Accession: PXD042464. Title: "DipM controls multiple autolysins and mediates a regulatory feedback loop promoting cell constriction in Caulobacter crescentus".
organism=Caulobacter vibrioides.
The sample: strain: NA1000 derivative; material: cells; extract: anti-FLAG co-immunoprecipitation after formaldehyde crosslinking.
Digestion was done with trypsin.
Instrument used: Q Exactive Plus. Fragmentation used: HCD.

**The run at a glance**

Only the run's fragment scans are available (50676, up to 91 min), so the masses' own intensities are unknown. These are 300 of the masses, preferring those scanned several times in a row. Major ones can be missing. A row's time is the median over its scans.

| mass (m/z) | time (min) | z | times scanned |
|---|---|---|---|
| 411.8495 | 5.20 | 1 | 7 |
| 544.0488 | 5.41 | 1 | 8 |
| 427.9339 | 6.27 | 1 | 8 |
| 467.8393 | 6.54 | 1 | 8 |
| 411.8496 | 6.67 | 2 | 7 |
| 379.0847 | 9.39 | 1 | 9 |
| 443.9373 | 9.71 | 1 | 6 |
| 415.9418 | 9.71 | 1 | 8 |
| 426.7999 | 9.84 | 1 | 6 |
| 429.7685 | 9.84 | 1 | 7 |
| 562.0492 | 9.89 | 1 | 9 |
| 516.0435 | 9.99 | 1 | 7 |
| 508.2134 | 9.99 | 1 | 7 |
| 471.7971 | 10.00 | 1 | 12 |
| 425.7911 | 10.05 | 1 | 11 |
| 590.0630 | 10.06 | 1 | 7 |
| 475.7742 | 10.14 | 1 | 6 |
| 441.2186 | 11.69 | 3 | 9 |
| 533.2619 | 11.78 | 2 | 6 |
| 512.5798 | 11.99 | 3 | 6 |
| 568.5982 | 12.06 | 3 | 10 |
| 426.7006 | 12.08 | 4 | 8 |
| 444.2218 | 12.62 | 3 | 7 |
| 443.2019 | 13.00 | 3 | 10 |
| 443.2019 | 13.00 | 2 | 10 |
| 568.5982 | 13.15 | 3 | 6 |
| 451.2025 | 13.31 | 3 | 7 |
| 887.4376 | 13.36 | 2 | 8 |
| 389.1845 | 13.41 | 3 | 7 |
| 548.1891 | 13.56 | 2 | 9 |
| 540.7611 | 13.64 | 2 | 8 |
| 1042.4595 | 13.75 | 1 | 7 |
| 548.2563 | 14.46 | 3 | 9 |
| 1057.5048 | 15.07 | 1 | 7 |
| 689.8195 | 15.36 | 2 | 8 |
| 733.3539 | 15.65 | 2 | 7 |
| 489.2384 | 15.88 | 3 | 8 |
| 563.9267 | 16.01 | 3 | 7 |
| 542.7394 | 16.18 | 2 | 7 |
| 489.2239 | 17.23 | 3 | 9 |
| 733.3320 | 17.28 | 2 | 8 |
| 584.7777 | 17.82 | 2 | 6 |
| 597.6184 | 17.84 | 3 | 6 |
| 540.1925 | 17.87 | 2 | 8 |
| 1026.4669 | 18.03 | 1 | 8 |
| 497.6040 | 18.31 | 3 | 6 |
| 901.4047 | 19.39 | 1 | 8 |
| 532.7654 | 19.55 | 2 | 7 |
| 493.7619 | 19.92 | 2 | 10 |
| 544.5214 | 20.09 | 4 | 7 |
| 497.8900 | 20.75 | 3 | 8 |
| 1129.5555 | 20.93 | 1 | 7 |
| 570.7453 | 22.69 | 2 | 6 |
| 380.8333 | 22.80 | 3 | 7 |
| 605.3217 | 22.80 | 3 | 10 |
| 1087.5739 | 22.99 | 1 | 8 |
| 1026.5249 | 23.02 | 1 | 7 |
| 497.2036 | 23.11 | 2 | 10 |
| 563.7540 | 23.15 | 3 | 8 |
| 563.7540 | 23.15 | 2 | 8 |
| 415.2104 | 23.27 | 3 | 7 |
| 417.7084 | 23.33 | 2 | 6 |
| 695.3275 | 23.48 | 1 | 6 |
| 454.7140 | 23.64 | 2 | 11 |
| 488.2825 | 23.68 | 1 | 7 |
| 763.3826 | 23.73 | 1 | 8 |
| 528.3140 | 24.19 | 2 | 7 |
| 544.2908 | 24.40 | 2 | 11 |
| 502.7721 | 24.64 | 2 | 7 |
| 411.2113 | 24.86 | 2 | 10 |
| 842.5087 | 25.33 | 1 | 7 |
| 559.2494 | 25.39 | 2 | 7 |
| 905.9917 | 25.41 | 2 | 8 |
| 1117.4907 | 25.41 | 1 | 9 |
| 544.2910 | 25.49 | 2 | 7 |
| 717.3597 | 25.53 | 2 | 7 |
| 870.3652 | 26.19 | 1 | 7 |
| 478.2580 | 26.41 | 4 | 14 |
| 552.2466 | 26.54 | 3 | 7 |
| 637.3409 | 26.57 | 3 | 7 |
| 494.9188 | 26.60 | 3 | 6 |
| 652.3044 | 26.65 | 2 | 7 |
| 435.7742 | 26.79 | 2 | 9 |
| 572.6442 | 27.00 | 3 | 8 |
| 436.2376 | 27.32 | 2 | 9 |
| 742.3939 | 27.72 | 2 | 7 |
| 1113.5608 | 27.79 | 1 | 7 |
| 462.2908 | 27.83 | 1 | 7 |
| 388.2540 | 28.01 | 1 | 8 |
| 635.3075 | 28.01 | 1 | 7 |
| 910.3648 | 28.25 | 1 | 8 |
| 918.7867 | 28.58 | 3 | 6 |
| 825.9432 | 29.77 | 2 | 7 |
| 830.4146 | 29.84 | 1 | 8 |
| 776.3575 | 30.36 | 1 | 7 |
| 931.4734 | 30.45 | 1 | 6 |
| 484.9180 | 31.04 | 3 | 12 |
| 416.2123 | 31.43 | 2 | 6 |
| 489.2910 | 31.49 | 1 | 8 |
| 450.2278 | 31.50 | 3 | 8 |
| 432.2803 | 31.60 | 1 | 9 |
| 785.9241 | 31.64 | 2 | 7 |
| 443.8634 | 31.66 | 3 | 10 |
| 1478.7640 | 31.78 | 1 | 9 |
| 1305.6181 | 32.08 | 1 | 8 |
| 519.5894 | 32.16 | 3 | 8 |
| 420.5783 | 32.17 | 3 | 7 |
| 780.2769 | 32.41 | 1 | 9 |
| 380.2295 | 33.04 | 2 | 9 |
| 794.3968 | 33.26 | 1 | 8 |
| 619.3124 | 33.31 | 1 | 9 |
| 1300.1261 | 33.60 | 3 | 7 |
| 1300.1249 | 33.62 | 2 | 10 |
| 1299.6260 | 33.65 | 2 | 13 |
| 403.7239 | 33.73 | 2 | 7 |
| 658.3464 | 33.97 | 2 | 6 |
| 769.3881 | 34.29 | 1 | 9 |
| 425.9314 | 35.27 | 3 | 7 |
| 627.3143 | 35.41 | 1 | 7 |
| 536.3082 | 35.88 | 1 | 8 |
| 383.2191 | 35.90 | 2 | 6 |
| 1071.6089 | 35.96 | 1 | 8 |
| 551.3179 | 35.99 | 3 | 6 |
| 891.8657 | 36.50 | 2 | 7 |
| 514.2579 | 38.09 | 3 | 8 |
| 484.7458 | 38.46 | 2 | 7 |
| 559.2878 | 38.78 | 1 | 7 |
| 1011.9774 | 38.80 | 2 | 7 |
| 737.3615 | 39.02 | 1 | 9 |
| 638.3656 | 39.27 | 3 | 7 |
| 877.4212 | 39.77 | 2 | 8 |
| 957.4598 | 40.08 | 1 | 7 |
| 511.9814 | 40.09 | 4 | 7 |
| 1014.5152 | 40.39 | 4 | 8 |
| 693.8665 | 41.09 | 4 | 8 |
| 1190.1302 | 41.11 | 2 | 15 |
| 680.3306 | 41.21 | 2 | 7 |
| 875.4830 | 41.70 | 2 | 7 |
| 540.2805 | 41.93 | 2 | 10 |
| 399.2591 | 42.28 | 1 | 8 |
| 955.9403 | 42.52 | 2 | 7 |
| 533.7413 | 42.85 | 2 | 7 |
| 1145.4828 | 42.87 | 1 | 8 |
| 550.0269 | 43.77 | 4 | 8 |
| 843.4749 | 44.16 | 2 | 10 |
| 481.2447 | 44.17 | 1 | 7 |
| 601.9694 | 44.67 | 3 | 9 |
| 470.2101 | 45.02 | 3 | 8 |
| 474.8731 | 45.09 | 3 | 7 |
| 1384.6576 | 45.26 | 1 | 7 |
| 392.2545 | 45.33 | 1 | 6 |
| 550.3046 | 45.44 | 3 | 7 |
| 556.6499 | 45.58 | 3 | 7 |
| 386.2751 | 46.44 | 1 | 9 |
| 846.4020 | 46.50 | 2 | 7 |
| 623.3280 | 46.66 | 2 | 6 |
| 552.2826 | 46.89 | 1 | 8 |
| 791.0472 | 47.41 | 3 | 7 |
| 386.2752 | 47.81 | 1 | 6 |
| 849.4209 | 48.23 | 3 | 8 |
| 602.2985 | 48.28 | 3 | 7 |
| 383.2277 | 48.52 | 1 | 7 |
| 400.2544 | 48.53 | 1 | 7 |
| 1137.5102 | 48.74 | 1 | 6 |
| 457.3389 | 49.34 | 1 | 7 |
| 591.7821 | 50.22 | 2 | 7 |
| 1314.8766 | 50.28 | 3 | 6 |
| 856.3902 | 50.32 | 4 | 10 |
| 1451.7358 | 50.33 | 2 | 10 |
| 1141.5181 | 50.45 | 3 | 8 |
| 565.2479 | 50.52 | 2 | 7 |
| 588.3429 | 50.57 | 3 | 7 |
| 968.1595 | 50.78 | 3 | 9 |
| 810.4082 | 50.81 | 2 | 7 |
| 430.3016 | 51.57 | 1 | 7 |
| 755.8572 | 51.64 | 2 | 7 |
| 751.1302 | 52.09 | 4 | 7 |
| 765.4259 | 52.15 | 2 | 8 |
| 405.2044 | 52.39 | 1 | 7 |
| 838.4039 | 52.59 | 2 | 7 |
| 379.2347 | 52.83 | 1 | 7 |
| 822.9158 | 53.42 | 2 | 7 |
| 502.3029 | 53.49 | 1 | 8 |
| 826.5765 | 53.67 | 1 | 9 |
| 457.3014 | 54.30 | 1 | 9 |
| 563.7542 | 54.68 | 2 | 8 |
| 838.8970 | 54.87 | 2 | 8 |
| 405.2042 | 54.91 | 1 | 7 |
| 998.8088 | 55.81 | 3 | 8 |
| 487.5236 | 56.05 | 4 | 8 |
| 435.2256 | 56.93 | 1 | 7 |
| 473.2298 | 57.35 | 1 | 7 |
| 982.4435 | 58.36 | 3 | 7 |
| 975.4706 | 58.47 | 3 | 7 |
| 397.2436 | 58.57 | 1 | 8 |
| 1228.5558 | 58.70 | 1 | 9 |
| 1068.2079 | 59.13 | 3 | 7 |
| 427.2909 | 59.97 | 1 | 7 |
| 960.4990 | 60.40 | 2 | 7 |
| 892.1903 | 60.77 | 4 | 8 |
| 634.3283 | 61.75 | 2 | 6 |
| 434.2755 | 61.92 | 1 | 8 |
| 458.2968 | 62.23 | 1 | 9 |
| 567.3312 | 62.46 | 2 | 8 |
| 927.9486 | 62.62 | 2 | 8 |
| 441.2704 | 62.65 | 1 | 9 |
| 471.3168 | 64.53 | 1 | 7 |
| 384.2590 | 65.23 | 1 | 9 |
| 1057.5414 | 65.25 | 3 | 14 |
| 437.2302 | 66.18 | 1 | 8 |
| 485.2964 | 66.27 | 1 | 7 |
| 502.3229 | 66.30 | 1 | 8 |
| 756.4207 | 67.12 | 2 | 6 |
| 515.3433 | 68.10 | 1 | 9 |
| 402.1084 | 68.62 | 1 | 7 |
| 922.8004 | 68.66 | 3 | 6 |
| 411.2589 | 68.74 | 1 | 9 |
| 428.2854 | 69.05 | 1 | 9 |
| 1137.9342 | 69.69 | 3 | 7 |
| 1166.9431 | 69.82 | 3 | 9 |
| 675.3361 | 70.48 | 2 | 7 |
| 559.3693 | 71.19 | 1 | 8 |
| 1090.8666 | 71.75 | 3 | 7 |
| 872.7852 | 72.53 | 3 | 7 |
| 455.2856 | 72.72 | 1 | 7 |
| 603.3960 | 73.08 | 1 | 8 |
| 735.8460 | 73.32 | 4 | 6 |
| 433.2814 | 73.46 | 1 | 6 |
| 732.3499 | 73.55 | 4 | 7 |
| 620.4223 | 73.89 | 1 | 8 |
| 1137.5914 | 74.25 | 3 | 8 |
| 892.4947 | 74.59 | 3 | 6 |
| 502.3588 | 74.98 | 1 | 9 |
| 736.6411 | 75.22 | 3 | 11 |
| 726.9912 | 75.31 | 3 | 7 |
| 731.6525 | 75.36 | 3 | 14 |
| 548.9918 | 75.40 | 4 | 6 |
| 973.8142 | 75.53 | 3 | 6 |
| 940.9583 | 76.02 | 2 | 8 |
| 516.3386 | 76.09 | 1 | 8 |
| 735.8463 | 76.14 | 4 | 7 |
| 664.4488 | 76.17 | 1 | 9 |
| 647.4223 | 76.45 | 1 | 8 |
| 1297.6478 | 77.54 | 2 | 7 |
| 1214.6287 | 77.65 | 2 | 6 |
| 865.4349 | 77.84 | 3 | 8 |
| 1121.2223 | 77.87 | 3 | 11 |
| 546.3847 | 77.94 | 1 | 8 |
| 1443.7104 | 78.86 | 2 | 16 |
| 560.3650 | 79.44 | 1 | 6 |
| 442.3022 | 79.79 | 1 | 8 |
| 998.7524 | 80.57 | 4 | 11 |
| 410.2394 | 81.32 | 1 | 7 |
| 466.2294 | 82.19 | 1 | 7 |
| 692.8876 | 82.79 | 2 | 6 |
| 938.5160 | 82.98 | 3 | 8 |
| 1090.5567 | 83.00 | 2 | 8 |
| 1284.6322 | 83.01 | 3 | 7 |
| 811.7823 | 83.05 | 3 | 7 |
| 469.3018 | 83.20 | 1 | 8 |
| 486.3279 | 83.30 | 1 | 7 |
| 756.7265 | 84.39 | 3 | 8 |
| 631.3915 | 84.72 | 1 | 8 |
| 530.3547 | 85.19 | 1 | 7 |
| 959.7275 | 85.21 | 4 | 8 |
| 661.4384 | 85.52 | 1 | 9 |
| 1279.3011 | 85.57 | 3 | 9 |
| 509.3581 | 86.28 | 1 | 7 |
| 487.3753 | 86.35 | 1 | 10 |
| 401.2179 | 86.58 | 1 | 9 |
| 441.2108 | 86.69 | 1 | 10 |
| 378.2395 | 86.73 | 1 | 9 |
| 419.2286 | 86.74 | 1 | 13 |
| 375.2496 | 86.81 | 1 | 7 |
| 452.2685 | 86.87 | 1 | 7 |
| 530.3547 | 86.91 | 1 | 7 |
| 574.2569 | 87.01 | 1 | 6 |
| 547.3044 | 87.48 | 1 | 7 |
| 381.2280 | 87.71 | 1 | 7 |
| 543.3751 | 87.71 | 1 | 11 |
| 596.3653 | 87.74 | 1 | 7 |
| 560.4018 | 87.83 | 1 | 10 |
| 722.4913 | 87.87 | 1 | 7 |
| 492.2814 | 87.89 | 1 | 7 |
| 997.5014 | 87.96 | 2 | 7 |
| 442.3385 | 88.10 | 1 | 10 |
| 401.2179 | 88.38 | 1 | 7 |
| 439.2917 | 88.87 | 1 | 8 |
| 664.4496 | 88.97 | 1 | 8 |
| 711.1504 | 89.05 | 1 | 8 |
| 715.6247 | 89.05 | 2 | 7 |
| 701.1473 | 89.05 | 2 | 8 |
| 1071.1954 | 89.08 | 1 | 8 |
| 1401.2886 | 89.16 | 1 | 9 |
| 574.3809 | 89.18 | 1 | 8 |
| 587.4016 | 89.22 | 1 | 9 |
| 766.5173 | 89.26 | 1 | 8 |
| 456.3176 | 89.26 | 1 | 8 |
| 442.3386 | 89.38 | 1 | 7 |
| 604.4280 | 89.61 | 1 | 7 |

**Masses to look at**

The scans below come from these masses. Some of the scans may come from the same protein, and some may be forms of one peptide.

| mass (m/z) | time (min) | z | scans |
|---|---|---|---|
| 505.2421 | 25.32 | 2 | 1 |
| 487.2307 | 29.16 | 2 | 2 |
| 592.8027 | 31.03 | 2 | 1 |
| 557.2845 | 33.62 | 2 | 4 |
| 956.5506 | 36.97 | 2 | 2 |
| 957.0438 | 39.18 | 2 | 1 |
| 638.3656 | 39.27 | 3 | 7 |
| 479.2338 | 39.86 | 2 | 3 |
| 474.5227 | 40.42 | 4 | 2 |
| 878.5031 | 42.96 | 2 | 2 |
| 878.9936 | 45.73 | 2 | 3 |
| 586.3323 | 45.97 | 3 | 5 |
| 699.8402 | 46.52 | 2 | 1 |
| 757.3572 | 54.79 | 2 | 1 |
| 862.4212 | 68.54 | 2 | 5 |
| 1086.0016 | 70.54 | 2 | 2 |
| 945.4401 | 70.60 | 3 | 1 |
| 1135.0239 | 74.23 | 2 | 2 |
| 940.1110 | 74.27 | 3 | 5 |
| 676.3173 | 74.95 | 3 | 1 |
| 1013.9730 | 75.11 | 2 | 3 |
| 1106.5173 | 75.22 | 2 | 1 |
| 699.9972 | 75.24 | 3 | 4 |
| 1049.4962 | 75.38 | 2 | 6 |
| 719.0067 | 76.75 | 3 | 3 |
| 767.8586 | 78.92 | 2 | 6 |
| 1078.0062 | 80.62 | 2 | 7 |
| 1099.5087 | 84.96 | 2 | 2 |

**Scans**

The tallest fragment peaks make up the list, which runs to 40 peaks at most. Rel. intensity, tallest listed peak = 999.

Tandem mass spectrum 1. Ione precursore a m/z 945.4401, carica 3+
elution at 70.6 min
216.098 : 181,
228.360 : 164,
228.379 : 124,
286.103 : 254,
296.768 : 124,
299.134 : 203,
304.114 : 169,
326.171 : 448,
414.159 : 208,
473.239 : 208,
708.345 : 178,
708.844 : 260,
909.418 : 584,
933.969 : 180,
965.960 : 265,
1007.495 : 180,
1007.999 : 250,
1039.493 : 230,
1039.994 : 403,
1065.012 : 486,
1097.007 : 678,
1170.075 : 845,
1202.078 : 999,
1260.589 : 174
Candidates, best first:
1. GASTDPLDFIEC[Carbamidomethyl]IPFSETRNYVM[Oxidation]R	90%
Fragment ions: 708.345 y11²⁺ | 909.418 y14²⁺ | 965.960 y15²⁺ | 1039.493 y16²⁺ | 1097.007 y17²⁺ | 1202.078 y19²⁺ | 216.098 b3 | 1007.495 y16-CH4SO²⁺ | 1065.012 y17-CH4SO²⁺ | 1170.075 y19-CH4SO²⁺ | 299.134 b4-H2O | 414.159 b5-H2O | 286.103 internal-STD-H2O | 304.114 internal-STD | 326.171 internal-DPL | 473.239 internal-PLDF | 708.844 y11²⁺ iso1 | 1007.999 y16-CH4SO²⁺ iso1 | 1039.994 y16²⁺ iso1

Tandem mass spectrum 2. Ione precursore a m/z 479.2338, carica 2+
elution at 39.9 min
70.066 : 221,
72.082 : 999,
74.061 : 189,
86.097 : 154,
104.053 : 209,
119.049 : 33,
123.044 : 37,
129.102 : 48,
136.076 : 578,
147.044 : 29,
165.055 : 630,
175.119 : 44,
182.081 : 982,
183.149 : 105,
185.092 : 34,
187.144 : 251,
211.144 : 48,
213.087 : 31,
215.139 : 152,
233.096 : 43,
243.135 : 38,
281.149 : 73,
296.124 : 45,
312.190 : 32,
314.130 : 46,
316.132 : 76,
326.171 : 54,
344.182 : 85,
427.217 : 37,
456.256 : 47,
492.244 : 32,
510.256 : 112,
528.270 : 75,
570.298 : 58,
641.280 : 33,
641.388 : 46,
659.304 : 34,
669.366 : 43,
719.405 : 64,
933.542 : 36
Candidates, best first:
1. TLETTMVY	95%
Fragment ions: 182.081 y1 | 281.149 y2 | 215.139 b2 | 344.182 b3 | 326.171 b3-H2O | 427.217 b4-H2O | 528.270 b5-H2O | 659.304 b6-H2O | 74.061 a1 | 187.144 a2 | 233.096 internal-TM | 243.135 internal-LE | 72.082 imm V | 86.097 imm L/I | 104.053 imm M | 136.076 imm Y

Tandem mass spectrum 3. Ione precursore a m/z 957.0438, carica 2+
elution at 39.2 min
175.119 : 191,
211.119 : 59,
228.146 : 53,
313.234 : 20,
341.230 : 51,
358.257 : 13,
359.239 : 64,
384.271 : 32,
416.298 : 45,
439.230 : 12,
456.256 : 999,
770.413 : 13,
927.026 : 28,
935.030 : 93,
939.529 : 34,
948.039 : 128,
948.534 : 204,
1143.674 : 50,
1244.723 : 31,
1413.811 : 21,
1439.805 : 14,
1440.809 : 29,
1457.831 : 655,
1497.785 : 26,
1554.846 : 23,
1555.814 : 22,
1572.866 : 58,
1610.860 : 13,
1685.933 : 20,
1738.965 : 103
Candidates, best first:
1. ARLN[Deamidated]GGVTPLTLSSELKR	90%
Fragment ions: 175.119 y1 | 416.298 y3 | 1143.674 y10 | 1244.723 y11 | 1457.831 y14 | 1572.866 y15 | 1685.933 y16 | 228.146 b2 | 341.230 b3 | 456.256 b4 | 770.413 b8 | 1497.785 b15 | 1610.860 b16 | 1738.965 b17 | 1439.805 y14-H2O | 1440.809 y14-NH3 | 1554.846 y15-H2O | 1555.814 y15-NH3 | 211.119 b2-NH3 | 439.230 b4-NH3 | 313.234 a3 | 948.039 precursor-H2O²⁺ | 948.534 precursor-NH3²⁺

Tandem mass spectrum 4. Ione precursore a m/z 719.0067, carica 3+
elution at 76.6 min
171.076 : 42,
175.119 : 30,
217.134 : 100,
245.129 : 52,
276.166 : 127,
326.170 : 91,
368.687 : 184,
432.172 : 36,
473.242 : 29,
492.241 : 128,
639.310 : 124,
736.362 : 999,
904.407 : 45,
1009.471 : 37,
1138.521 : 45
Candidates, best first:
1. GASTDPLDFIEC[Carbamidomethyl]IPFSETR	99%
Fragment ions: 175.119 y1 | 276.166 y2 | 492.241 y4 | 639.310 y5 | 736.362 y6 | 368.687 y6²⁺ | 1009.471 y8 | 1138.521 y9 | 432.172 b5 | 904.407 b9 | 217.134 internal-PF-CO | 245.129 internal-PF | 326.170 internal-DPL | 473.242 internal-PLDF

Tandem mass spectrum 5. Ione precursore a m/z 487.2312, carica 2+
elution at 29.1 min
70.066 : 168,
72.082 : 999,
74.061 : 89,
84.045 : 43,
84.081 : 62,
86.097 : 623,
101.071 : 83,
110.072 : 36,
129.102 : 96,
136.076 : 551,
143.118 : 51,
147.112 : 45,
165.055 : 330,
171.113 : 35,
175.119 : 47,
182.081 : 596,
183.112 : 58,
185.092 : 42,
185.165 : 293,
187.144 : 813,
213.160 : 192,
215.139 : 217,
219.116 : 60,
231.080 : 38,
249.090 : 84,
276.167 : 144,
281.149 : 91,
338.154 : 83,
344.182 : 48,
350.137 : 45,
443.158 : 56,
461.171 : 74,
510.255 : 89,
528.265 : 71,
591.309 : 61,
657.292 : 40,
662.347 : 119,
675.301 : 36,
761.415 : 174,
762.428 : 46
Compared with scan 2, the neutral mass is about 15.99 Da heavier. Recurring here: that scan's b2, b3, y1 and y2.
Candidates, best first:
1. TLETTM[Oxidation]VY	98%
Fragment ions: 182.081 y1 | 281.149 y2 | 215.139 b2 | 344.182 b3 | 528.265 b5-H2O | 675.301 b6-H2O | 74.061 a1 | 187.144 a2 | 231.080 internal-TM[Oxidation]-H2O | 249.090 internal-TM[Oxidation] | 350.137 internal-TTM[Oxidation] | 72.082 imm V | 84.045 imm E-H2O | 86.097 imm L/I | 136.076 imm Y

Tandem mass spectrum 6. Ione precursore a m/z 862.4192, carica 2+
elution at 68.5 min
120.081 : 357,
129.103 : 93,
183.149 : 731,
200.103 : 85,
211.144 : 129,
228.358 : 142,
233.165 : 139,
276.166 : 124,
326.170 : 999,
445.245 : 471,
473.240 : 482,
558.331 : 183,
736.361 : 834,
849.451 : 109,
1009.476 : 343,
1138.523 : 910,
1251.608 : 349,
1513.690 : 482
Against scan 4, this peptide measures about 431.17 Da lighter. Shared peaks include that scan's y2, y6, y8 and y9. Shifted by that mass: scan 4's b9 to 473.240 (b4 here).
Candidates, best first:
1. PLDFIEC[Carbamidomethyl]IPFSETR	99%
Fragment ions: 276.166 y2 | 736.361 y6 | 849.451 y7 | 1009.476 y8 | 1138.523 y9 | 1251.608 y10 | 1513.690 y12 | 211.144 b2 | 326.170 b3 | 473.240 b4 | 183.149 a2 | 445.245 a4 | 120.081 imm F

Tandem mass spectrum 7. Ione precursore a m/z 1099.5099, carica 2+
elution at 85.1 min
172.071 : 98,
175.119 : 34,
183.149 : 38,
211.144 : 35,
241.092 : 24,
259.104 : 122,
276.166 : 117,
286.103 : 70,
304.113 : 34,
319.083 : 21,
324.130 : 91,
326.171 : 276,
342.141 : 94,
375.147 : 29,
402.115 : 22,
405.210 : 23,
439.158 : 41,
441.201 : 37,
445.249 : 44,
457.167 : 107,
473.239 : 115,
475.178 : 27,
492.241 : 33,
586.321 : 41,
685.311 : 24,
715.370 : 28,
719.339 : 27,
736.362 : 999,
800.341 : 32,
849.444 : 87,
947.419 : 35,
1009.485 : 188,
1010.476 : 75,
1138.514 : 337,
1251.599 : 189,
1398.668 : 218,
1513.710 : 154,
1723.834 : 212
Against scan 4, this peptide measures about 43.01 Da heavier. The peaks in common include that scan's y1, y2, y4, y6, y8 and y9. Shifted by that mass: that scan's b5 to 475.178, b9 to 947.419.
Candidates, best first:
1. [Carbamyl]-GASTDPLDFIEC[Carbamidomethyl]IPFSETR	85%
Fragment ions: 175.119 y1 | 276.166 y2 | 405.210 y3 | 492.241 y4 | 736.362 y6 | 849.444 y7 | 1009.485 y8 | 1138.514 y9 | 1251.599 y10 | 1398.668 y11 | 1513.710 y12 | 1723.834 y14 | 172.071 b2 | 259.104 b3 | 475.178 b5 | 685.311 b7 | 800.341 b8 | 947.419 b9 | 719.339 y6-NH3 | 241.092 b3-H2O | 342.141 b4-H2O | 457.167 b5-H2O | 183.149 internal-PL-CO | 211.144 internal-PL | 286.103 internal-STD-H2O | 304.113 internal-STD | 326.171 internal-DPL | 441.201 internal-DPLD | 473.239 internal-PLDF | 586.321 internal-PLDFI | 715.370 internal-PLDFIE

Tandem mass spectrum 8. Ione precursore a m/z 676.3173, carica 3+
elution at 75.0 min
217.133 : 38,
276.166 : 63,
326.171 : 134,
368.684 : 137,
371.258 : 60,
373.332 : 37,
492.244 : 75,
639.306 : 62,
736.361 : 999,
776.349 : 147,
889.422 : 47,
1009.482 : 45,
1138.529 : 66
Relative to scan 4, this peptide measures about 128.07 Da lighter. Recurring here: scan 4's y2, y4, y5, y6, y6²⁺, y8 and y9. Shifted by that mass: scan 4's b9 to 776.349 (b7 here).
Candidates, best first:
1. STDPLDFIEC[Carbamidomethyl]IPFSETR	90%
Fragment ions: 276.166 y2 | 492.244 y4 | 639.306 y5 | 736.361 y6 | 368.684 y6²⁺ | 1009.482 y8 | 1138.529 y9 | 776.349 b7 | 889.422 b8 | 326.171 internal-DPL

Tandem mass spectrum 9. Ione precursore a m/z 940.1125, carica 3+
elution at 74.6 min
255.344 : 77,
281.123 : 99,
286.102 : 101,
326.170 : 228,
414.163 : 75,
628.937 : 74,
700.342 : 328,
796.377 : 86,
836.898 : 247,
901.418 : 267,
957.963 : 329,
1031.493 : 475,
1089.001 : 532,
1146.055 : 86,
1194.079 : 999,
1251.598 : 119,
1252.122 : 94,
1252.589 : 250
Against scan 1, the neutral mass is about 15.98 Da lighter. Shifted by that mass, divided by the ion's charge: that scan's y11²⁺ to 700.342, y14²⁺ to 901.418, y15²⁺ to 957.963, y16²⁺ to 1031.493, y17²⁺ to 1089.001.
Candidates, best first:
1. GASTDPLDFIEC[Carbamidomethyl]IPFSETRNYVMR	90%
Fragment ions: 700.342 y11²⁺ | 836.898 y13²⁺ | 901.418 y14²⁺ | 957.963 y15²⁺ | 1031.493 y16²⁺ | 1089.001 y17²⁺ | 1194.079 y19²⁺ | 1251.598 y20²⁺ | 414.163 b5-H2O | 326.170 internal-DPL

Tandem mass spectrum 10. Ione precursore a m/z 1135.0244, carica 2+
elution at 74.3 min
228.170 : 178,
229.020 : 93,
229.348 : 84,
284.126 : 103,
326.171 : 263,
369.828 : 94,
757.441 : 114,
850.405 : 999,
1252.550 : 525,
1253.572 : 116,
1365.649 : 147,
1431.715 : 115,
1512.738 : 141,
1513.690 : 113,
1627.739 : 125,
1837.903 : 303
Candidates, best first:
1. GASTDPLDFIEC[Carbamidomethyl]IPFSETRN	90%
Fragment ions: 850.405 y7 | 1252.550 y10 | 1365.649 y11 | 1512.738 y12 | 1627.739 y13 | 1837.903 y15 | 326.171 internal-DPL

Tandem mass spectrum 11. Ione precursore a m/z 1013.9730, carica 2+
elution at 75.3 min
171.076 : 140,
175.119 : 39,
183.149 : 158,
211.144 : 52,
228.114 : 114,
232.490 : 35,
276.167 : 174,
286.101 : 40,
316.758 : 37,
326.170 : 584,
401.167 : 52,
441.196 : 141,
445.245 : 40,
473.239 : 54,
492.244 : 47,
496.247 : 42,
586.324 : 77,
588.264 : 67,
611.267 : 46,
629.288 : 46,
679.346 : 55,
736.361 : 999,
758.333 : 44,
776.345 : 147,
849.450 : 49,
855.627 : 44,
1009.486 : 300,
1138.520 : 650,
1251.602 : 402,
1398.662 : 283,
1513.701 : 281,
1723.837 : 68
Same neutral mass as scan 8, in a different charge state and at about the same time. Recurring here: scan 8's b7, y2, y4, y6, y8 and y9.
Candidates, best first:
1. STDPLDFIEC[Carbamidomethyl]IPFSETR	99%
Fragment ions: 175.119 y1 | 276.167 y2 | 492.244 y4 | 736.361 y6 | 849.450 y7 | 1009.486 y8 | 1138.520 y9 | 1251.602 y10 | 1398.662 y11 | 1513.701 y12 | 1723.837 y14 | 401.167 b4 | 776.345 b7 | 171.076 b2-H2O | 286.101 b3-H2O | 611.267 b6-H2O | 758.333 b7-H2O | 183.149 internal-PL-CO | 211.144 internal-PL | 326.170 internal-DPL | 441.196 internal-DPLD | 445.245 internal-IPFS | 473.239 internal-PLDF | 586.324 internal-PLDFI

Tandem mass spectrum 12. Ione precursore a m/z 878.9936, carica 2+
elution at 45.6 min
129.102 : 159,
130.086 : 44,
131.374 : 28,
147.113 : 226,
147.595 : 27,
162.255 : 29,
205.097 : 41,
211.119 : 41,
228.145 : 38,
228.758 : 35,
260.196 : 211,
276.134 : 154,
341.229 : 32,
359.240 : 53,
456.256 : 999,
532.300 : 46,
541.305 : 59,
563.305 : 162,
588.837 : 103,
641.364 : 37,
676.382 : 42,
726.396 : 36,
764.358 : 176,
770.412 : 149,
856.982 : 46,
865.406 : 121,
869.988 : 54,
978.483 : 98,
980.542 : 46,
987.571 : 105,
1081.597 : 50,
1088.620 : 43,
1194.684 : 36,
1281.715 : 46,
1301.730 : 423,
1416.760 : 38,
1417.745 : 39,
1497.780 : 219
Relative to scan 3, the neutral mass is about 156.10 Da lighter. The peaks in common include that scan's b2, b3, b4, b8 and b15. Shifted by that mass: that scan's y3 to 260.196 (y2 here), y10 to 987.571 (y9 here), y11 to 1088.620 (y10 here), y14 to 1301.730 (y13 here), y15 to 1416.760 (y14 here).
Candidates, best first:
1. ARLN[Deamidated]GGVTPLTLSSELK	99%
Fragment ions: 147.113 y1 | 260.196 y2 | 563.305 y5 | 676.382 y6 | 987.571 y9 | 1088.620 y10 | 1301.730 y13 | 1416.760 y14 | 228.145 b2 | 341.229 b3 | 456.256 b4 | 770.412 b8 | 980.542 b10 | 1081.597 b11 | 541.305 b11²⁺ | 1194.684 b12 | 1281.715 b13 | 641.364 b13²⁺ | 1497.780 b15 | 129.102 y1-H2O | 130.086 y1-NH3 | 211.119 b2-NH3 | 532.300 b11-H2O²⁺ | 588.837 b12-H2O²⁺ | 869.988 precursor-H2O²⁺

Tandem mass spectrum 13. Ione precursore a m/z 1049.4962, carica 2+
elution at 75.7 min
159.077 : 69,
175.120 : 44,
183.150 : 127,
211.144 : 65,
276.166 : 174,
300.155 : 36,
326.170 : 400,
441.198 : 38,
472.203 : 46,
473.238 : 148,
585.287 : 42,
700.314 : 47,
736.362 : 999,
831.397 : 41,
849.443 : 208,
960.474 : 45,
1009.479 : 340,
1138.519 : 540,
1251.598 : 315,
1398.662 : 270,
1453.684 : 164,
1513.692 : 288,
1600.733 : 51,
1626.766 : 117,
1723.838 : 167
Relative to scan 4, this peptide measures about 57.02 Da lighter. Recurring here: scan 4's y1, y2, y6, y8 and y9.
Candidates, best first:
1. ASTDPLDFIEC[Carbamidomethyl]IPFSETR	99%
Fragment ions: 175.120 y1 | 276.166 y2 | 736.362 y6 | 849.443 y7 | 1009.479 y8 | 1138.519 y9 | 1251.598 y10 | 1398.662 y11 | 1513.692 y12 | 1626.766 y13 | 1723.838 y14 | 159.077 b2 | 472.203 b5 | 585.287 b6 | 700.314 b7 | 960.474 b9 | 183.150 internal-PL-CO | 211.144 internal-PL | 326.170 internal-DPL | 441.198 internal-DPLD | 473.238 internal-PLDF

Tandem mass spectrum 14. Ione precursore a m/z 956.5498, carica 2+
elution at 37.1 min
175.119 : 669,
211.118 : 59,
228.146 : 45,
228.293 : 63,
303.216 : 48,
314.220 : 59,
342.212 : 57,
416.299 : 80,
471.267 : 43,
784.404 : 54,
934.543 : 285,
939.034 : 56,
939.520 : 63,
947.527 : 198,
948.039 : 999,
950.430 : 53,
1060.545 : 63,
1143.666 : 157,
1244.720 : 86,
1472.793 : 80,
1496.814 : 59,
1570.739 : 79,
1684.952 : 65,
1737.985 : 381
Relative to scan 3, this peptide measures about 0.99 Da lighter. The peaks in common include that scan's b2, y1, y3, y10 and y11. Shifted by that mass: that scan's b15 to 1496.814, b17 to 1737.985, y16 to 1684.952.
Candidates, best first:
1. ARLNGGVTPLTLSSELKR	90%
Fragment ions: 175.119 y1 | 303.216 y2 | 416.299 y3 | 1143.666 y10 | 1244.720 y11 | 1684.952 y16 | 228.146 b2 | 1496.814 b15 | 1737.985 b17 | 211.118 b2-NH3 | 948.039 precursor-NH3²⁺

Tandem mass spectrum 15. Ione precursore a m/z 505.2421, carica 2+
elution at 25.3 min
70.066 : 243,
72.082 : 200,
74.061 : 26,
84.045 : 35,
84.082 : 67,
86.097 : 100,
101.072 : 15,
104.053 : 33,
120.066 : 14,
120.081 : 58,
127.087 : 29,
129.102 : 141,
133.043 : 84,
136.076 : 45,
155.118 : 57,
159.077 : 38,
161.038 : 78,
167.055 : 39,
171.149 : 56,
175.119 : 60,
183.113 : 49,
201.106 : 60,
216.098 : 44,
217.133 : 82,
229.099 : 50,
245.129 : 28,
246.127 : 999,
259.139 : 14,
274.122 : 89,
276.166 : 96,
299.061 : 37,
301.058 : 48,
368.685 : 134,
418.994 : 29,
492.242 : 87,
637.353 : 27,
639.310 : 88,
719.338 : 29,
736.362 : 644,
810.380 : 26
Compared with scan 8, the neutral mass is about 1017.46 Da lighter. The peaks in common include that scan's y2, y4, y5, y6 and y6²⁺.
Candidates, best first:
1. C[Carbamidomethyl]IPFSETR	99%
Fragment ions: 175.119 y1 | 276.166 y2 | 492.242 y4 | 639.310 y5 | 736.362 y6 | 368.685 y6²⁺ | 274.122 b2 | 259.139 y2-NH3 | 719.338 y6-NH3 | 133.043 a1 | 246.127 a2 | 217.133 internal-PF-CO | 245.129 internal-PF | 70.066 imm P | 74.061 imm T | 84.045 imm E-H2O | 86.097 imm L/I | 120.081 imm F

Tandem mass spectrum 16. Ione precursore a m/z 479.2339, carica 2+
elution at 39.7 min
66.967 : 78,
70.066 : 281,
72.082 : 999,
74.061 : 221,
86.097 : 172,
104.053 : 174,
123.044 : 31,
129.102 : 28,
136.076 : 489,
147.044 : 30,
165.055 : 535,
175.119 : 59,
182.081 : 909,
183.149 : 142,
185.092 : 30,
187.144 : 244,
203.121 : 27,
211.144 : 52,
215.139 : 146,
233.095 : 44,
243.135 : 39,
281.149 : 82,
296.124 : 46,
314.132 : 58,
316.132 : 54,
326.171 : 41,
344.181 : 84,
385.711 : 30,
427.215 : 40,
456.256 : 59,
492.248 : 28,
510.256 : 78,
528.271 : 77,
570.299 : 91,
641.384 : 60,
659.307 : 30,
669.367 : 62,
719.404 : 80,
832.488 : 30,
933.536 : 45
The same precursor as scan 2 and at about the same time. Shared peaks include scan 2's b2, b3, y1 and y2.
Candidates, best first:
1. TLETTMVY	95%
Fragment ions: 182.081 y1 | 281.149 y2 | 215.139 b2 | 344.181 b3 | 326.171 b3-H2O | 427.215 b4-H2O | 528.271 b5-H2O | 659.307 b6-H2O | 74.061 a1 | 187.144 a2 | 233.095 internal-TM | 243.135 internal-LE | 72.082 imm V | 86.097 imm L/I | 104.053 imm M | 136.076 imm Y

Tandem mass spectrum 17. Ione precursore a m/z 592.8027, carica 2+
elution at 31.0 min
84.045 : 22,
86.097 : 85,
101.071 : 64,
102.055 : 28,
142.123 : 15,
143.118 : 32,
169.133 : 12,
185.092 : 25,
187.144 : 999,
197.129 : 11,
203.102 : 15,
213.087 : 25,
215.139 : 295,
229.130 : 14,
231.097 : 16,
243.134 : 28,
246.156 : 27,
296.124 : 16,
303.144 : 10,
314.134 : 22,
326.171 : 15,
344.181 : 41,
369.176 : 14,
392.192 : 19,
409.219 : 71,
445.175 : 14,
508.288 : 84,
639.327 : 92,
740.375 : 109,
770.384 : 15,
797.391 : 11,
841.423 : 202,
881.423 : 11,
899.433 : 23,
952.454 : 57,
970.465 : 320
Compared with scan 16, this peptide measures about 227.14 Da heavier. Shared peaks include that scan's b2 and b3. Moved by the same mass: that scan's y1 to 409.219 (y3 here), y2 to 508.288 (y4 here).
Candidates, best first:
1. TLETTMVYRA	99%
Fragment ions: 246.156 y2 | 409.219 y3 | 508.288 y4 | 639.327 y5 | 740.375 y6 | 841.423 y7 | 970.465 y8 | 215.139 b2 | 344.181 b3 | 229.130 y2-NH3 | 392.192 y3-NH3 | 952.454 y8-H2O | 197.129 b2-H2O | 326.171 b3-H2O | 187.144 a2 | 185.092 internal-TT-H2O | 203.102 internal-TT | 213.087 internal-ET-H2O | 231.097 internal-ET | 243.134 internal-LE | 84.045 imm E-H2O | 86.097 imm L/I | 102.055 imm E

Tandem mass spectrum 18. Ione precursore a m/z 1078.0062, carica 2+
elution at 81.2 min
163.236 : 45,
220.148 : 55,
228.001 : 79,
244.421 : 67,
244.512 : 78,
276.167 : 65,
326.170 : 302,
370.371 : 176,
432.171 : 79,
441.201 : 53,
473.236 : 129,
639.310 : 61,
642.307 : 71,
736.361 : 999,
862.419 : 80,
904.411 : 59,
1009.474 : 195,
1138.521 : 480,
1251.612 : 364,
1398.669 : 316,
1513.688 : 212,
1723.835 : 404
Same neutral mass as scan 4, in a different charge state, but 5 min later. Shared peaks include scan 4's b5, b9, y2, y5, y6, y8 and y9.
Candidates, best first:
1. GASTDPLDFIEC[Carbamidomethyl]IPFSETR	99%
Fragment ions: 276.167 y2 | 639.310 y5 | 736.361 y6 | 1009.474 y8 | 1138.521 y9 | 1251.612 y10 | 1398.669 y11 | 1513.688 y12 | 1723.835 y14 | 862.419 y14²⁺ | 432.171 b5 | 642.307 b7 | 904.411 b9 | 326.170 internal-DPL | 441.201 internal-DPLD | 473.236 internal-PLDF

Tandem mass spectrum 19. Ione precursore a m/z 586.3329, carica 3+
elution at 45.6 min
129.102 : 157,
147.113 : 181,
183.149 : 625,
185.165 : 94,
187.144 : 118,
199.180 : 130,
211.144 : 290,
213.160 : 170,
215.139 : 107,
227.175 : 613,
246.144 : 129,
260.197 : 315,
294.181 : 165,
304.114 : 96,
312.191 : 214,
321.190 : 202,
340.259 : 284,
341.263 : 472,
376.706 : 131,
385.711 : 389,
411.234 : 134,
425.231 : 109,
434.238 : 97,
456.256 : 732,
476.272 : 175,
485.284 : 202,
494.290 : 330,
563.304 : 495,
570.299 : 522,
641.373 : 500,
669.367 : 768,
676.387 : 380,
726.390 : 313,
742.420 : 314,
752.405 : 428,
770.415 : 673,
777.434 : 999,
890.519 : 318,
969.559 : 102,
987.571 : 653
Same neutral mass as scan 12, at another charge and at about the same time. Shared peaks include that scan's b4, b8, y1, y2, y5, y6 and y9.
Candidates, best first:
1. ARLN[Deamidated]GGVTPLTLSSELK	95%
Fragment ions: 147.113 y1 | 260.197 y2 | 476.272 y4 | 563.304 y5 | 676.387 y6 | 777.434 y7 | 890.519 y8 | 987.571 y9 | 494.290 y9²⁺ | 456.256 b4 | 570.299 b6 | 669.367 b7 | 770.415 b8 | 385.711 b8²⁺ | 434.238 b9²⁺ | 129.102 y1-H2O | 969.559 y9-H2O | 485.284 y9-H2O²⁺ | 752.405 b8-H2O | 376.706 b8-H2O²⁺ | 425.231 b9-H2O²⁺ | 641.373 a7 | 742.420 a8 | 183.149 internal-PL-CO | 187.144 internal-LT-CO | 211.144 internal-PL | 215.139 internal-LT | 294.181 internal-TPL-H2O | 304.114 internal-SSE | 312.191 internal-TPL

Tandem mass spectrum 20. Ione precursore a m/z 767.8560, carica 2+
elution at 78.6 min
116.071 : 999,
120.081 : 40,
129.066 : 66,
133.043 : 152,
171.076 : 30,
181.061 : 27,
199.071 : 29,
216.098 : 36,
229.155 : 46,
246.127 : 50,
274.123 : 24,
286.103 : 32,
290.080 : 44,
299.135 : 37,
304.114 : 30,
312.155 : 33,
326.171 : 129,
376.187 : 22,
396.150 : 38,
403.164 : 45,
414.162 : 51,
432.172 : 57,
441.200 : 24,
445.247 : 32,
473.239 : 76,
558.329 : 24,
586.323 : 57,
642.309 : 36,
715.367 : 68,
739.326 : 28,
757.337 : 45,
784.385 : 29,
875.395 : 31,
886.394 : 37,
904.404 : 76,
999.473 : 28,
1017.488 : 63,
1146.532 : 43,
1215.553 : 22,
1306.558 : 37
Compared with scan 18, this peptide measures about 620.30 Da lighter. Recurring here: that scan's b5, b7 and b9.
Candidates, best first:
1. GASTDPLDFIEC[Carbamidomethyl]IP	99%
Fragment ions: 116.071 y1 | 229.155 y2 | 129.066 b2 | 216.098 b3 | 432.172 b5 | 642.309 b7 | 757.337 b8 | 904.404 b9 | 1017.488 b10 | 1146.532 b11 | 1306.558 b12 | 875.395 y7-H2O | 299.135 b4-H2O | 414.162 b5-H2O | 739.326 b8-H2O | 886.394 b9-H2O | 999.473 b10-H2O | 246.127 internal-C[Carbamidomethyl]I-CO | 274.123 internal-C[Carbamidomethyl]I | 286.103 internal-STD-H2O | 290.080 internal-EC[Carbamidomethyl] | 304.114 internal-STD | 326.171 internal-DPL | 376.187 internal-LDF | 403.164 internal-IEC[Carbamidomethyl] | 441.200 internal-DPLD | 473.239 internal-PLDF | 586.323 internal-PLDFI | 715.367 internal-PLDFIE | 120.081 imm F | 133.043 imm C(cam)

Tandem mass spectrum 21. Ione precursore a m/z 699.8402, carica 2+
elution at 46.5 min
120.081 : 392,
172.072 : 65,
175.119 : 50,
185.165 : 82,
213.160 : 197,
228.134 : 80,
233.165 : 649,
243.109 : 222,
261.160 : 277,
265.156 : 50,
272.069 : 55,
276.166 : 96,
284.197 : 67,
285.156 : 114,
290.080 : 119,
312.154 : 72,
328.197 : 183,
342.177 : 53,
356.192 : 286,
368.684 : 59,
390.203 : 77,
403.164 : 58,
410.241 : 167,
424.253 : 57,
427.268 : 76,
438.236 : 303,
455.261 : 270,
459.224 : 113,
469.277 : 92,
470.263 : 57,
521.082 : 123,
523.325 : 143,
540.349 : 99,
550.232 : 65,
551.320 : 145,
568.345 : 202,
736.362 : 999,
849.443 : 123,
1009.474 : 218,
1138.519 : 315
Against scan 6, the neutral mass is about 325.16 Da lighter. Shared peaks include scan 6's y2, y6, y7, y8 and y9.
Candidates, best first:
1. FIEC[Carbamidomethyl]IPFSETR	99%
Fragment ions: 175.119 y1 | 276.166 y2 | 736.362 y6 | 368.684 y6²⁺ | 849.443 y7 | 1009.474 y8 | 1138.519 y9 | 261.160 b2 | 390.203 b3 | 550.232 b4 | 233.165 a2 | 272.069 internal-EC[Carbamidomethyl]-H2O | 290.080 internal-EC[Carbamidomethyl] | 403.164 internal-IEC[Carbamidomethyl] | 120.081 imm F

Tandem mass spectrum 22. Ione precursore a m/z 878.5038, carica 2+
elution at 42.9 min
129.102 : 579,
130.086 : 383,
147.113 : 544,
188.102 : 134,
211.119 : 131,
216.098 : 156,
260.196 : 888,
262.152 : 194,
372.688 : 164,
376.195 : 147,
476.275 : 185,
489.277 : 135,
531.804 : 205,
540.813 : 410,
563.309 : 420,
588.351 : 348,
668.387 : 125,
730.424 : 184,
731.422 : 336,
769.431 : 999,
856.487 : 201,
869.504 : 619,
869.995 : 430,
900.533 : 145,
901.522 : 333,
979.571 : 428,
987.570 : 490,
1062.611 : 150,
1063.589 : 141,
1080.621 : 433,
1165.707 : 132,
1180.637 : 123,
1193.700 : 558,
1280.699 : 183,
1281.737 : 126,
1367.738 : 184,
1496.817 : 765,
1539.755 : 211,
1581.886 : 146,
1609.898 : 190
Compared with scan 12, this peptide measures about 0.98 Da lighter. The peaks in common include that scan's y1, y2, y5 and y9. Shifted by that mass, divided by the ion's charge: scan 12's b8 to 769.431, b10 to 979.571, b11 to 1080.621, b11²⁺ to 540.813, b12 to 1193.700.
Candidates, best first:
1. ARLNGGVTPLTLSSELK	99%
Fragment ions: 147.113 y1 | 260.196 y2 | 476.275 y4 | 563.309 y5 | 987.570 y9 | 668.387 b7 | 769.431 b8 | 979.571 b10 | 1080.621 b11 | 540.813 b11²⁺ | 1193.700 b12 | 1496.817 b15 | 1609.898 b16 | 129.102 y1-H2O | 130.086 y1-NH3 | 211.119 b2-NH3 | 1062.611 b11-H2O | 1063.589 b11-NH3 | 531.804 b11-H2O²⁺ | 588.351 b12-H2O²⁺ | 1165.707 a12 | 869.504 precursor-H2O²⁺ | 869.995 precursor-NH3²⁺
Another precursor seems to contribute: NTDGSTDYGILQINSR/2 at m/z 877.42, with 216.098 b2 | 262.152 y2 | 376.195 y3 | 489.277 y4 | 730.424 y6 | 900.533 y8

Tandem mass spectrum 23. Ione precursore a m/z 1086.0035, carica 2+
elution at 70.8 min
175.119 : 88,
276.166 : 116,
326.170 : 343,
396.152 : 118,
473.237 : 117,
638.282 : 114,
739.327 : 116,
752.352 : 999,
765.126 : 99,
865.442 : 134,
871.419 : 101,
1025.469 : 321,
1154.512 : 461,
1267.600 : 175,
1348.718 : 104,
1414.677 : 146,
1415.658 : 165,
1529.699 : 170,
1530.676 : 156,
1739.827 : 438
Compared with scan 4, this peptide measures about 15.99 Da heavier. The peaks in common include that scan's y1 and y2. Shifted by that mass: that scan's y6 to 752.352, y8 to 1025.469, y9 to 1154.512.
Candidates, best first:
1. GASTDPLDFIEC[Carbamidomethyl]IP[Oxidation]FSETR	70%
Fragment ions: 175.119 y1 | 276.166 y2 | 752.352 y6 | 865.442 y7 | 1025.469 y8 | 1154.512 y9 | 1267.600 y10 | 1414.677 y11 | 1529.699 y12 | 1739.827 y14 | 739.327 b8-H2O | 326.170 internal-DPL | 473.237 internal-PLDF

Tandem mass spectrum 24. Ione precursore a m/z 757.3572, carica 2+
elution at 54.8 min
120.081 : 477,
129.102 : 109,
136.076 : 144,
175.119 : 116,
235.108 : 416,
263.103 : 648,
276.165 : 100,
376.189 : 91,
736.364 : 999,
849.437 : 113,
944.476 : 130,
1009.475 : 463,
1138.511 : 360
Against scan 21, the neutral mass is about 115.03 Da heavier. Shared peaks include that scan's y1, y2, y6, y7, y8 and y9. Shifted by that mass: scan 21's b2 to 376.189 (b3 here).
Candidates, best first:
1. DFIEC[Carbamidomethyl]IPFSETR	99%
Fragment ions: 175.119 y1 | 276.165 y2 | 736.364 y6 | 849.437 y7 | 1009.475 y8 | 1138.511 y9 | 263.103 b2 | 376.189 b3 | 235.108 a2 | 120.081 imm F

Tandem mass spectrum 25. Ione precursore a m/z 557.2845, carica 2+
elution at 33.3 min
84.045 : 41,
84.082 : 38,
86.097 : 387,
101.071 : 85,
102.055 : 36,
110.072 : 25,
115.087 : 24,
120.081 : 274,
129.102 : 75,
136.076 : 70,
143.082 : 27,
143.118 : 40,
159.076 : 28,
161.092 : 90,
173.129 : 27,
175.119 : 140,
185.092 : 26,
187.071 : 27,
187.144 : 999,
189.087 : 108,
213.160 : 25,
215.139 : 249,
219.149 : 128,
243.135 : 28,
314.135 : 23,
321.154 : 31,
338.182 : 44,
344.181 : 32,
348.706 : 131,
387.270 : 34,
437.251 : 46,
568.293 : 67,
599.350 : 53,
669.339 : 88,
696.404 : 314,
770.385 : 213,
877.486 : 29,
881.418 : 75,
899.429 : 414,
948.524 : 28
Against scan 17, this peptide measures about 71.04 Da lighter. The peaks in common include that scan's b2 and b3. Moved by the same mass: that scan's y2 to 175.119 (y1 here), y3 to 338.182 (y2 here), y4 to 437.251 (y3 here), y5 to 568.293 (y4 here), y6 to 669.339 (y5 here).
Candidates, best first:
1. TLETTMVYR	99%
Fragment ions: 175.119 y1 | 338.182 y2 | 437.251 y3 | 568.293 y4 | 669.339 y5 | 770.385 y6 | 899.429 y7 | 215.139 b2 | 344.181 b3 | 321.154 y2-NH3 | 881.418 y7-H2O | 187.144 a2 | 243.135 internal-LE | 84.045 imm E-H2O | 86.097 imm L/I | 102.055 imm E | 136.076 imm Y

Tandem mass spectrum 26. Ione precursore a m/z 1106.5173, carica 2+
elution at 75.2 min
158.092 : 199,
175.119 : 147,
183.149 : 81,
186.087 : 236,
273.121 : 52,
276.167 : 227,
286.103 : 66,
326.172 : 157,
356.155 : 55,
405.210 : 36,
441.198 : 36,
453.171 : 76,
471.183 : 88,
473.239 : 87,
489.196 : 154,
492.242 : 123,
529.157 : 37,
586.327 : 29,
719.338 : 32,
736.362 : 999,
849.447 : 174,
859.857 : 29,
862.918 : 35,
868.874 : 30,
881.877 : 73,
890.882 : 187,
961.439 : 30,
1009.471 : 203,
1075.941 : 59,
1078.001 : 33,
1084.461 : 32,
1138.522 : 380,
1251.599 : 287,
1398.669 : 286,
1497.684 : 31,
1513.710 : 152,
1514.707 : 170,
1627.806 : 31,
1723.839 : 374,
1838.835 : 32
Against scan 4, this peptide measures about 57.02 Da heavier. Shared peaks include that scan's y1, y2, y4, y6, y8 and y9. Moved by the same mass: scan 4's b5 to 489.196, b9 to 961.439.
Candidates, best first:
1. [Carbamidomethyl]-GASTDPLDFIEC[Carbamidomethyl]IPFSETR	70%
Fragment ions: 175.119 y1 | 276.167 y2 | 405.210 y3 | 492.242 y4 | 736.362 y6 | 849.447 y7 | 1009.471 y8 | 1138.522 y9 | 1251.599 y10 | 1398.669 y11 | 1513.710 y12 | 1723.839 y14 | 186.087 b2 | 273.121 b3 | 489.196 b5 | 961.439 b9 | 719.338 y6-NH3 | 356.155 b4-H2O | 471.183 b5-H2O | 158.092 a2 | 326.172 internal-DPL | 441.198 internal-DPLD | 473.239 internal-PLDF | 586.327 internal-PLDFI | 1514.707 y12 iso1

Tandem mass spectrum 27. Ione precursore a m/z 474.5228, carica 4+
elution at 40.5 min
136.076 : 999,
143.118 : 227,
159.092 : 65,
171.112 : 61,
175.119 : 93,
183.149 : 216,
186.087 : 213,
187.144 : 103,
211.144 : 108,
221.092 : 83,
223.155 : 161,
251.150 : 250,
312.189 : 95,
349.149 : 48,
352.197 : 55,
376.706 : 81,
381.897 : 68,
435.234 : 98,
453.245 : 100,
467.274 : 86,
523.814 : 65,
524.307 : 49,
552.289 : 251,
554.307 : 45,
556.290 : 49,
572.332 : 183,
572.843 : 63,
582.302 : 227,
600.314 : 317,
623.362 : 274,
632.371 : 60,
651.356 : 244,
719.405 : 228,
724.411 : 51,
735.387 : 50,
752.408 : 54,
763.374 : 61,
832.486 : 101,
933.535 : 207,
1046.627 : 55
Candidates, best first:
1. ARLN[Ammonia-loss]GGVTPLTLSSELKR	70%
Fragment ions: 175.119 y1 | 632.371 y5 | 719.405 y6 | 832.486 y7 | 933.535 y8 | 467.274 y8²⁺ | 1046.627 y9 | 523.814 y9²⁺ | 572.332 y10²⁺ | 381.897 y10³⁺ | 552.289 b6 | 651.356 b7 | 752.408 b8 | 376.706 b8²⁺ | 735.387 b8-NH3 | 623.362 a7 | 724.411 a8

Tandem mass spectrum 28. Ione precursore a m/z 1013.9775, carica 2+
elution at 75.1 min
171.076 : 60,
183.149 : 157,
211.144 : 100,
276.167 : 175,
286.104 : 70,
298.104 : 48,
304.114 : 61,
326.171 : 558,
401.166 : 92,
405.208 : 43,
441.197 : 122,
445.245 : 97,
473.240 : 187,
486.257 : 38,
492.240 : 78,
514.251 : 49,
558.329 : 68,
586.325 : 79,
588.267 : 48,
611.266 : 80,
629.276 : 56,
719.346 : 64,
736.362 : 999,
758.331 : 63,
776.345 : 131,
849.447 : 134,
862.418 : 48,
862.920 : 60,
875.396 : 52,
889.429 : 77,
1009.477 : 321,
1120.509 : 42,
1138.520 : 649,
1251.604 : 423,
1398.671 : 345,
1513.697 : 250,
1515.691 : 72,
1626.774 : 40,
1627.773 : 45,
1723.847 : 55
Same precursor as scan 11 and at about the same time. Recurring here: that scan's y6, y7, y8, y9, y10, y11, y12 and y14.
Candidates, best first:
1. STDPLDFIEC[Carbamidomethyl]IPFSETR	99%
Fragment ions: 276.167 y2 | 405.208 y3 | 492.240 y4 | 736.362 y6 | 849.447 y7 | 1009.477 y8 | 1138.520 y9 | 1251.604 y10 | 1398.671 y11 | 1513.697 y12 | 1626.774 y13 | 1723.847 y14 | 862.418 y14²⁺ | 304.114 b3 | 401.166 b4 | 514.251 b5 | 629.276 b6 | 776.345 b7 | 889.429 b8 | 1120.509 y9-H2O | 171.076 b2-H2O | 286.104 b3-H2O | 611.266 b6-H2O | 758.331 b7-H2O | 486.257 a5 | 183.149 internal-PL-CO | 211.144 internal-PL | 326.171 internal-DPL | 441.197 internal-DPLD | 445.245 internal-IPFS | 473.240 internal-PLDF | 586.325 internal-PLDFI | 862.920 y14²⁺ iso1 | 1627.773 y13 iso1

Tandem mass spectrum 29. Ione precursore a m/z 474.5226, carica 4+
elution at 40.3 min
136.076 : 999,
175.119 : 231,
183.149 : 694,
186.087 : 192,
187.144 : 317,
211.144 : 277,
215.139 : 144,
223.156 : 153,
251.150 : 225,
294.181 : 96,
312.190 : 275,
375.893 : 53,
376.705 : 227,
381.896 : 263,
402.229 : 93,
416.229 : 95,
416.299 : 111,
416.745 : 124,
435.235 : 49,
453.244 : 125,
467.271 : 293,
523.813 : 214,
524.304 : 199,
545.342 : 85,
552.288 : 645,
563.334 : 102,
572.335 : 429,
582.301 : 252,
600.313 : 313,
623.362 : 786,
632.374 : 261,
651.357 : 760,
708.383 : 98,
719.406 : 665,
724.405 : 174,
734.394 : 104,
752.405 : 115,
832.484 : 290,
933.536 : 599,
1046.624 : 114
Compared with scan 3, this peptide measures about 18.01 Da lighter. Shared peaks include scan 3's y1 and y3. Shifted by that mass: scan 3's b8 to 752.405.
Candidates, best first:
1. ARLN[Ammonia-loss]GGVTPLTLSSELKR	70%
Fragment ions: 175.119 y1 | 416.299 y3 | 545.342 y4 | 632.374 y5 | 719.406 y6 | 832.484 y7 | 416.745 y7²⁺ | 933.536 y8 | 467.271 y8²⁺ | 1046.624 y9 | 523.813 y9²⁺ | 572.335 y10²⁺ | 381.896 y10³⁺ | 552.288 b6 | 651.357 b7 | 752.405 b8 | 376.705 b8²⁺ | 563.334 y10-H2O²⁺ | 734.394 b8-H2O | 416.229 b9-H2O²⁺ | 623.362 a7 | 724.405 a8 | 183.149 internal-PL-CO | 187.144 internal-LT-CO | 211.144 internal-PL | 215.139 internal-LT | 294.181 internal-TPL-H2O | 312.190 internal-TPL

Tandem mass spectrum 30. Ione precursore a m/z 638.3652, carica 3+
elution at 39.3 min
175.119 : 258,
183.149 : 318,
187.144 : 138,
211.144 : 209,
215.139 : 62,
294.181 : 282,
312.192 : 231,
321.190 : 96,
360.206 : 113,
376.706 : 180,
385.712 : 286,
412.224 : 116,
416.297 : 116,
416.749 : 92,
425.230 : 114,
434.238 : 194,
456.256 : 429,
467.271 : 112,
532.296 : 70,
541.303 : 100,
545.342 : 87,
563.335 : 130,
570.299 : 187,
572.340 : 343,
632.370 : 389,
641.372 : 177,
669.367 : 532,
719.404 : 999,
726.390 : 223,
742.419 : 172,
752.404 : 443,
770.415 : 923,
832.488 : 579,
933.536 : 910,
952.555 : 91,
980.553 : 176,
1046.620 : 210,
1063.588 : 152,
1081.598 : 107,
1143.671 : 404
The same neutral mass as scan 3, in a different charge state and at about the same time. Shared peaks include that scan's b4, b8, y1, y3 and y10.
Candidates, best first:
1. ARLN[Deamidated]GGVTPLTLSSELKR	95%
Fragment ions: 175.119 y1 | 416.297 y3 | 545.342 y4 | 632.370 y5 | 719.404 y6 | 360.206 y6²⁺ | 832.488 y7 | 416.749 y7²⁺ | 933.536 y8 | 467.271 y8²⁺ | 1046.620 y9 | 1143.671 y10 | 572.340 y10²⁺ | 456.256 b4 | 570.299 b6 | 669.367 b7 | 770.415 b8 | 385.712 b8²⁺ | 434.238 b9²⁺ | 980.553 b10 | 1081.598 b11 | 541.303 b11²⁺ | 563.335 y10-H2O²⁺ | 752.404 b8-H2O | 376.706 b8-H2O²⁺ | 425.230 b9-H2O²⁺ | 1063.588 b11-H2O | 532.296 b11-H2O²⁺ | 641.372 a7 | 742.419 a8 | 952.555 a10 | 183.149 internal-PL-CO | 187.144 internal-LT-CO | 211.144 internal-PL | 215.139 internal-LT | 294.181 internal-TPL-H2O | 312.192 internal-TPL

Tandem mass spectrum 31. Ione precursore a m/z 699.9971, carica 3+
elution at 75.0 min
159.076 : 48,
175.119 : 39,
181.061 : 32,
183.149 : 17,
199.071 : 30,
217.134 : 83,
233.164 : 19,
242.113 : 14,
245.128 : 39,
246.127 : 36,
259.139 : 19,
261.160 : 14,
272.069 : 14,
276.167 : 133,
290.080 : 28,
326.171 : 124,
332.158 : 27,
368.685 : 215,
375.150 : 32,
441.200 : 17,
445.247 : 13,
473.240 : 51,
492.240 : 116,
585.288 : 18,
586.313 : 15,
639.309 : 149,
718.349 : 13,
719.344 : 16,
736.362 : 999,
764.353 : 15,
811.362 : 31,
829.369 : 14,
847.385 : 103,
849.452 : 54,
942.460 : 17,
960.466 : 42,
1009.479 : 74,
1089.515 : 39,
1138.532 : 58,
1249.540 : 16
Same neutral mass as scan 13, in a different charge state. Shared peaks include that scan's b2, b6, b9, y1, y2, y6, y7 and y8.
Candidates, best first:
1. ASTDPLDFIEC[Carbamidomethyl]IPFSETR	99%
Fragment ions: 175.119 y1 | 276.167 y2 | 492.240 y4 | 639.309 y5 | 736.362 y6 | 368.685 y6²⁺ | 849.452 y7 | 1009.479 y8 | 159.076 b2 | 375.150 b4 | 585.288 b6 | 847.385 b8 | 960.466 b9 | 1089.515 b10 | 1249.540 b11 | 259.139 y2-NH3 | 718.349 y6-H2O | 719.344 y6-NH3 | 242.113 b3-H2O | 829.369 b8-H2O | 942.460 b9-H2O | 217.134 internal-PF-CO | 233.164 internal-FI-CO | 245.128 internal-PF | 261.160 internal-FI | 272.069 internal-EC[Carbamidomethyl]-H2O | 290.080 internal-EC[Carbamidomethyl] | 326.171 internal-DPL | 332.158 internal-PFS | 441.200 internal-DPLD | 445.247 internal-IPFS | 473.240 internal-PLDF

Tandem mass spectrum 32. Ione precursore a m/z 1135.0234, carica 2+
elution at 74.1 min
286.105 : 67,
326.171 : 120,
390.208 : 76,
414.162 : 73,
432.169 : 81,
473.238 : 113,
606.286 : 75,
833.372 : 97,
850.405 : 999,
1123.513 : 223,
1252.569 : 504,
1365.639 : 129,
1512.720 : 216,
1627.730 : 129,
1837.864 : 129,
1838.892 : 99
Same precursor as scan 10 and at about the same time. Shared peaks include that scan's y7, y10, y11, y12, y13 and y15.
Candidates, best first:
1. GASTDPLDFIEC[Carbamidomethyl]IPFSETRN	90%
Fragment ions: 390.208 y3 | 606.286 y5 | 850.405 y7 | 1123.513 y9 | 1252.569 y10 | 1365.639 y11 | 1512.720 y12 | 1627.730 y13 | 1837.864 y15 | 432.169 b5 | 833.372 y7-NH3 | 414.162 b5-H2O | 326.171 internal-DPL | 473.238 internal-PLDF

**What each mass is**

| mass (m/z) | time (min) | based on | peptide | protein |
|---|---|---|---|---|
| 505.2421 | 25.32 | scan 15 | C[Carbamidomethyl]IPFSETR | sdpA |
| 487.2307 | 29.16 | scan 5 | TLETTM[Oxidation]VY | sdpA |
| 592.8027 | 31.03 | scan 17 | TLETTMVYRA | sdpA |
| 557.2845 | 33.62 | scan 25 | TLETTMVYR | sdpA |
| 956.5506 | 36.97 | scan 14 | ARLNGGVTPLTLSSELKR | sdpA |
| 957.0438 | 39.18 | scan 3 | ARLN[Deamidated]GGVTPLTLSSELKR | sdpA |
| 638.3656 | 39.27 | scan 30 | ARLN[Deamidated]GGVTPLTLSSELKR | sdpA |
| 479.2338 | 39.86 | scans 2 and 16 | TLETTMVY | sdpA |
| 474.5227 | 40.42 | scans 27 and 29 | ARLN[Ammonia-loss]GGVTPLTLSSELKR (uncertain) | sdpA, if the peptide is right |
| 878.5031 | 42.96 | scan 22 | ARLNGGVTPLTLSSELK | sdpA |
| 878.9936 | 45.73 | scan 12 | ARLN[Deamidated]GGVTPLTLSSELK | sdpA |
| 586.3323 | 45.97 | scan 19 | ARLN[Deamidated]GGVTPLTLSSELK | sdpA |
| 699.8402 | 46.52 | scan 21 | FIEC[Carbamidomethyl]IPFSETR | sdpA |
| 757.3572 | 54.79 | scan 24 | DFIEC[Carbamidomethyl]IPFSETR | sdpA |
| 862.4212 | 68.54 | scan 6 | PLDFIEC[Carbamidomethyl]IPFSETR | sdpA |
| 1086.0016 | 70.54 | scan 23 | GASTDPLDFIEC[Carbamidomethyl]IP[Oxidation]FSETR (uncertain) | sdpA, if the peptide is right |
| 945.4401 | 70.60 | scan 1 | GASTDPLDFIEC[Carbamidomethyl]IPFSETRNYVM[Oxidation]R | sdpA |
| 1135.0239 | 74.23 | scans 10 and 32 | GASTDPLDFIEC[Carbamidomethyl]IPFSETRN | sdpA |
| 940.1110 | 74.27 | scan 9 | GASTDPLDFIEC[Carbamidomethyl]IPFSETRNYVMR | sdpA |
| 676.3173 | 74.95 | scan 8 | STDPLDFIEC[Carbamidomethyl]IPFSETR | sdpA |
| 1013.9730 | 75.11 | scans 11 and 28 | STDPLDFIEC[Carbamidomethyl]IPFSETR | sdpA |
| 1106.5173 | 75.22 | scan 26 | [Carbamidomethyl]-GASTDPLDFIEC[Carbamidomethyl]IPFSETR (uncertain) | sdpA, if the peptide is right |
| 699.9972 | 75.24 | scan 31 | ASTDPLDFIEC[Carbamidomethyl]IPFSETR | sdpA |
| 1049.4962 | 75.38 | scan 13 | ASTDPLDFIEC[Carbamidomethyl]IPFSETR | sdpA |
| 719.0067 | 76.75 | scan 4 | GASTDPLDFIEC[Carbamidomethyl]IPFSETR | sdpA |
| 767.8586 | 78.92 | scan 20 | GASTDPLDFIEC[Carbamidomethyl]IP | sdpA |
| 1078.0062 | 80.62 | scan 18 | GASTDPLDFIEC[Carbamidomethyl]IPFSETR | sdpA |
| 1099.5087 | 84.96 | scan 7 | [Carbamyl]-GASTDPLDFIEC[Carbamidomethyl]IPFSETR | sdpA |

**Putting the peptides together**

- Scans 1, 2, 3, 4, 5, 6, 7, 8, 9, 10, 11, 12, 13, 14, 15, 16, 17, 18, 19, 20, 21, 22, 24, 25, 28, 30, 31 and 32: 15 peptides of Soluble lytic murein transglycosylase SdpA (sdpA, A0A0H3C7P1). These scans cover residues 630-680 of its 699 residues. Scans 23, 26, 27 and 29 may belong here too.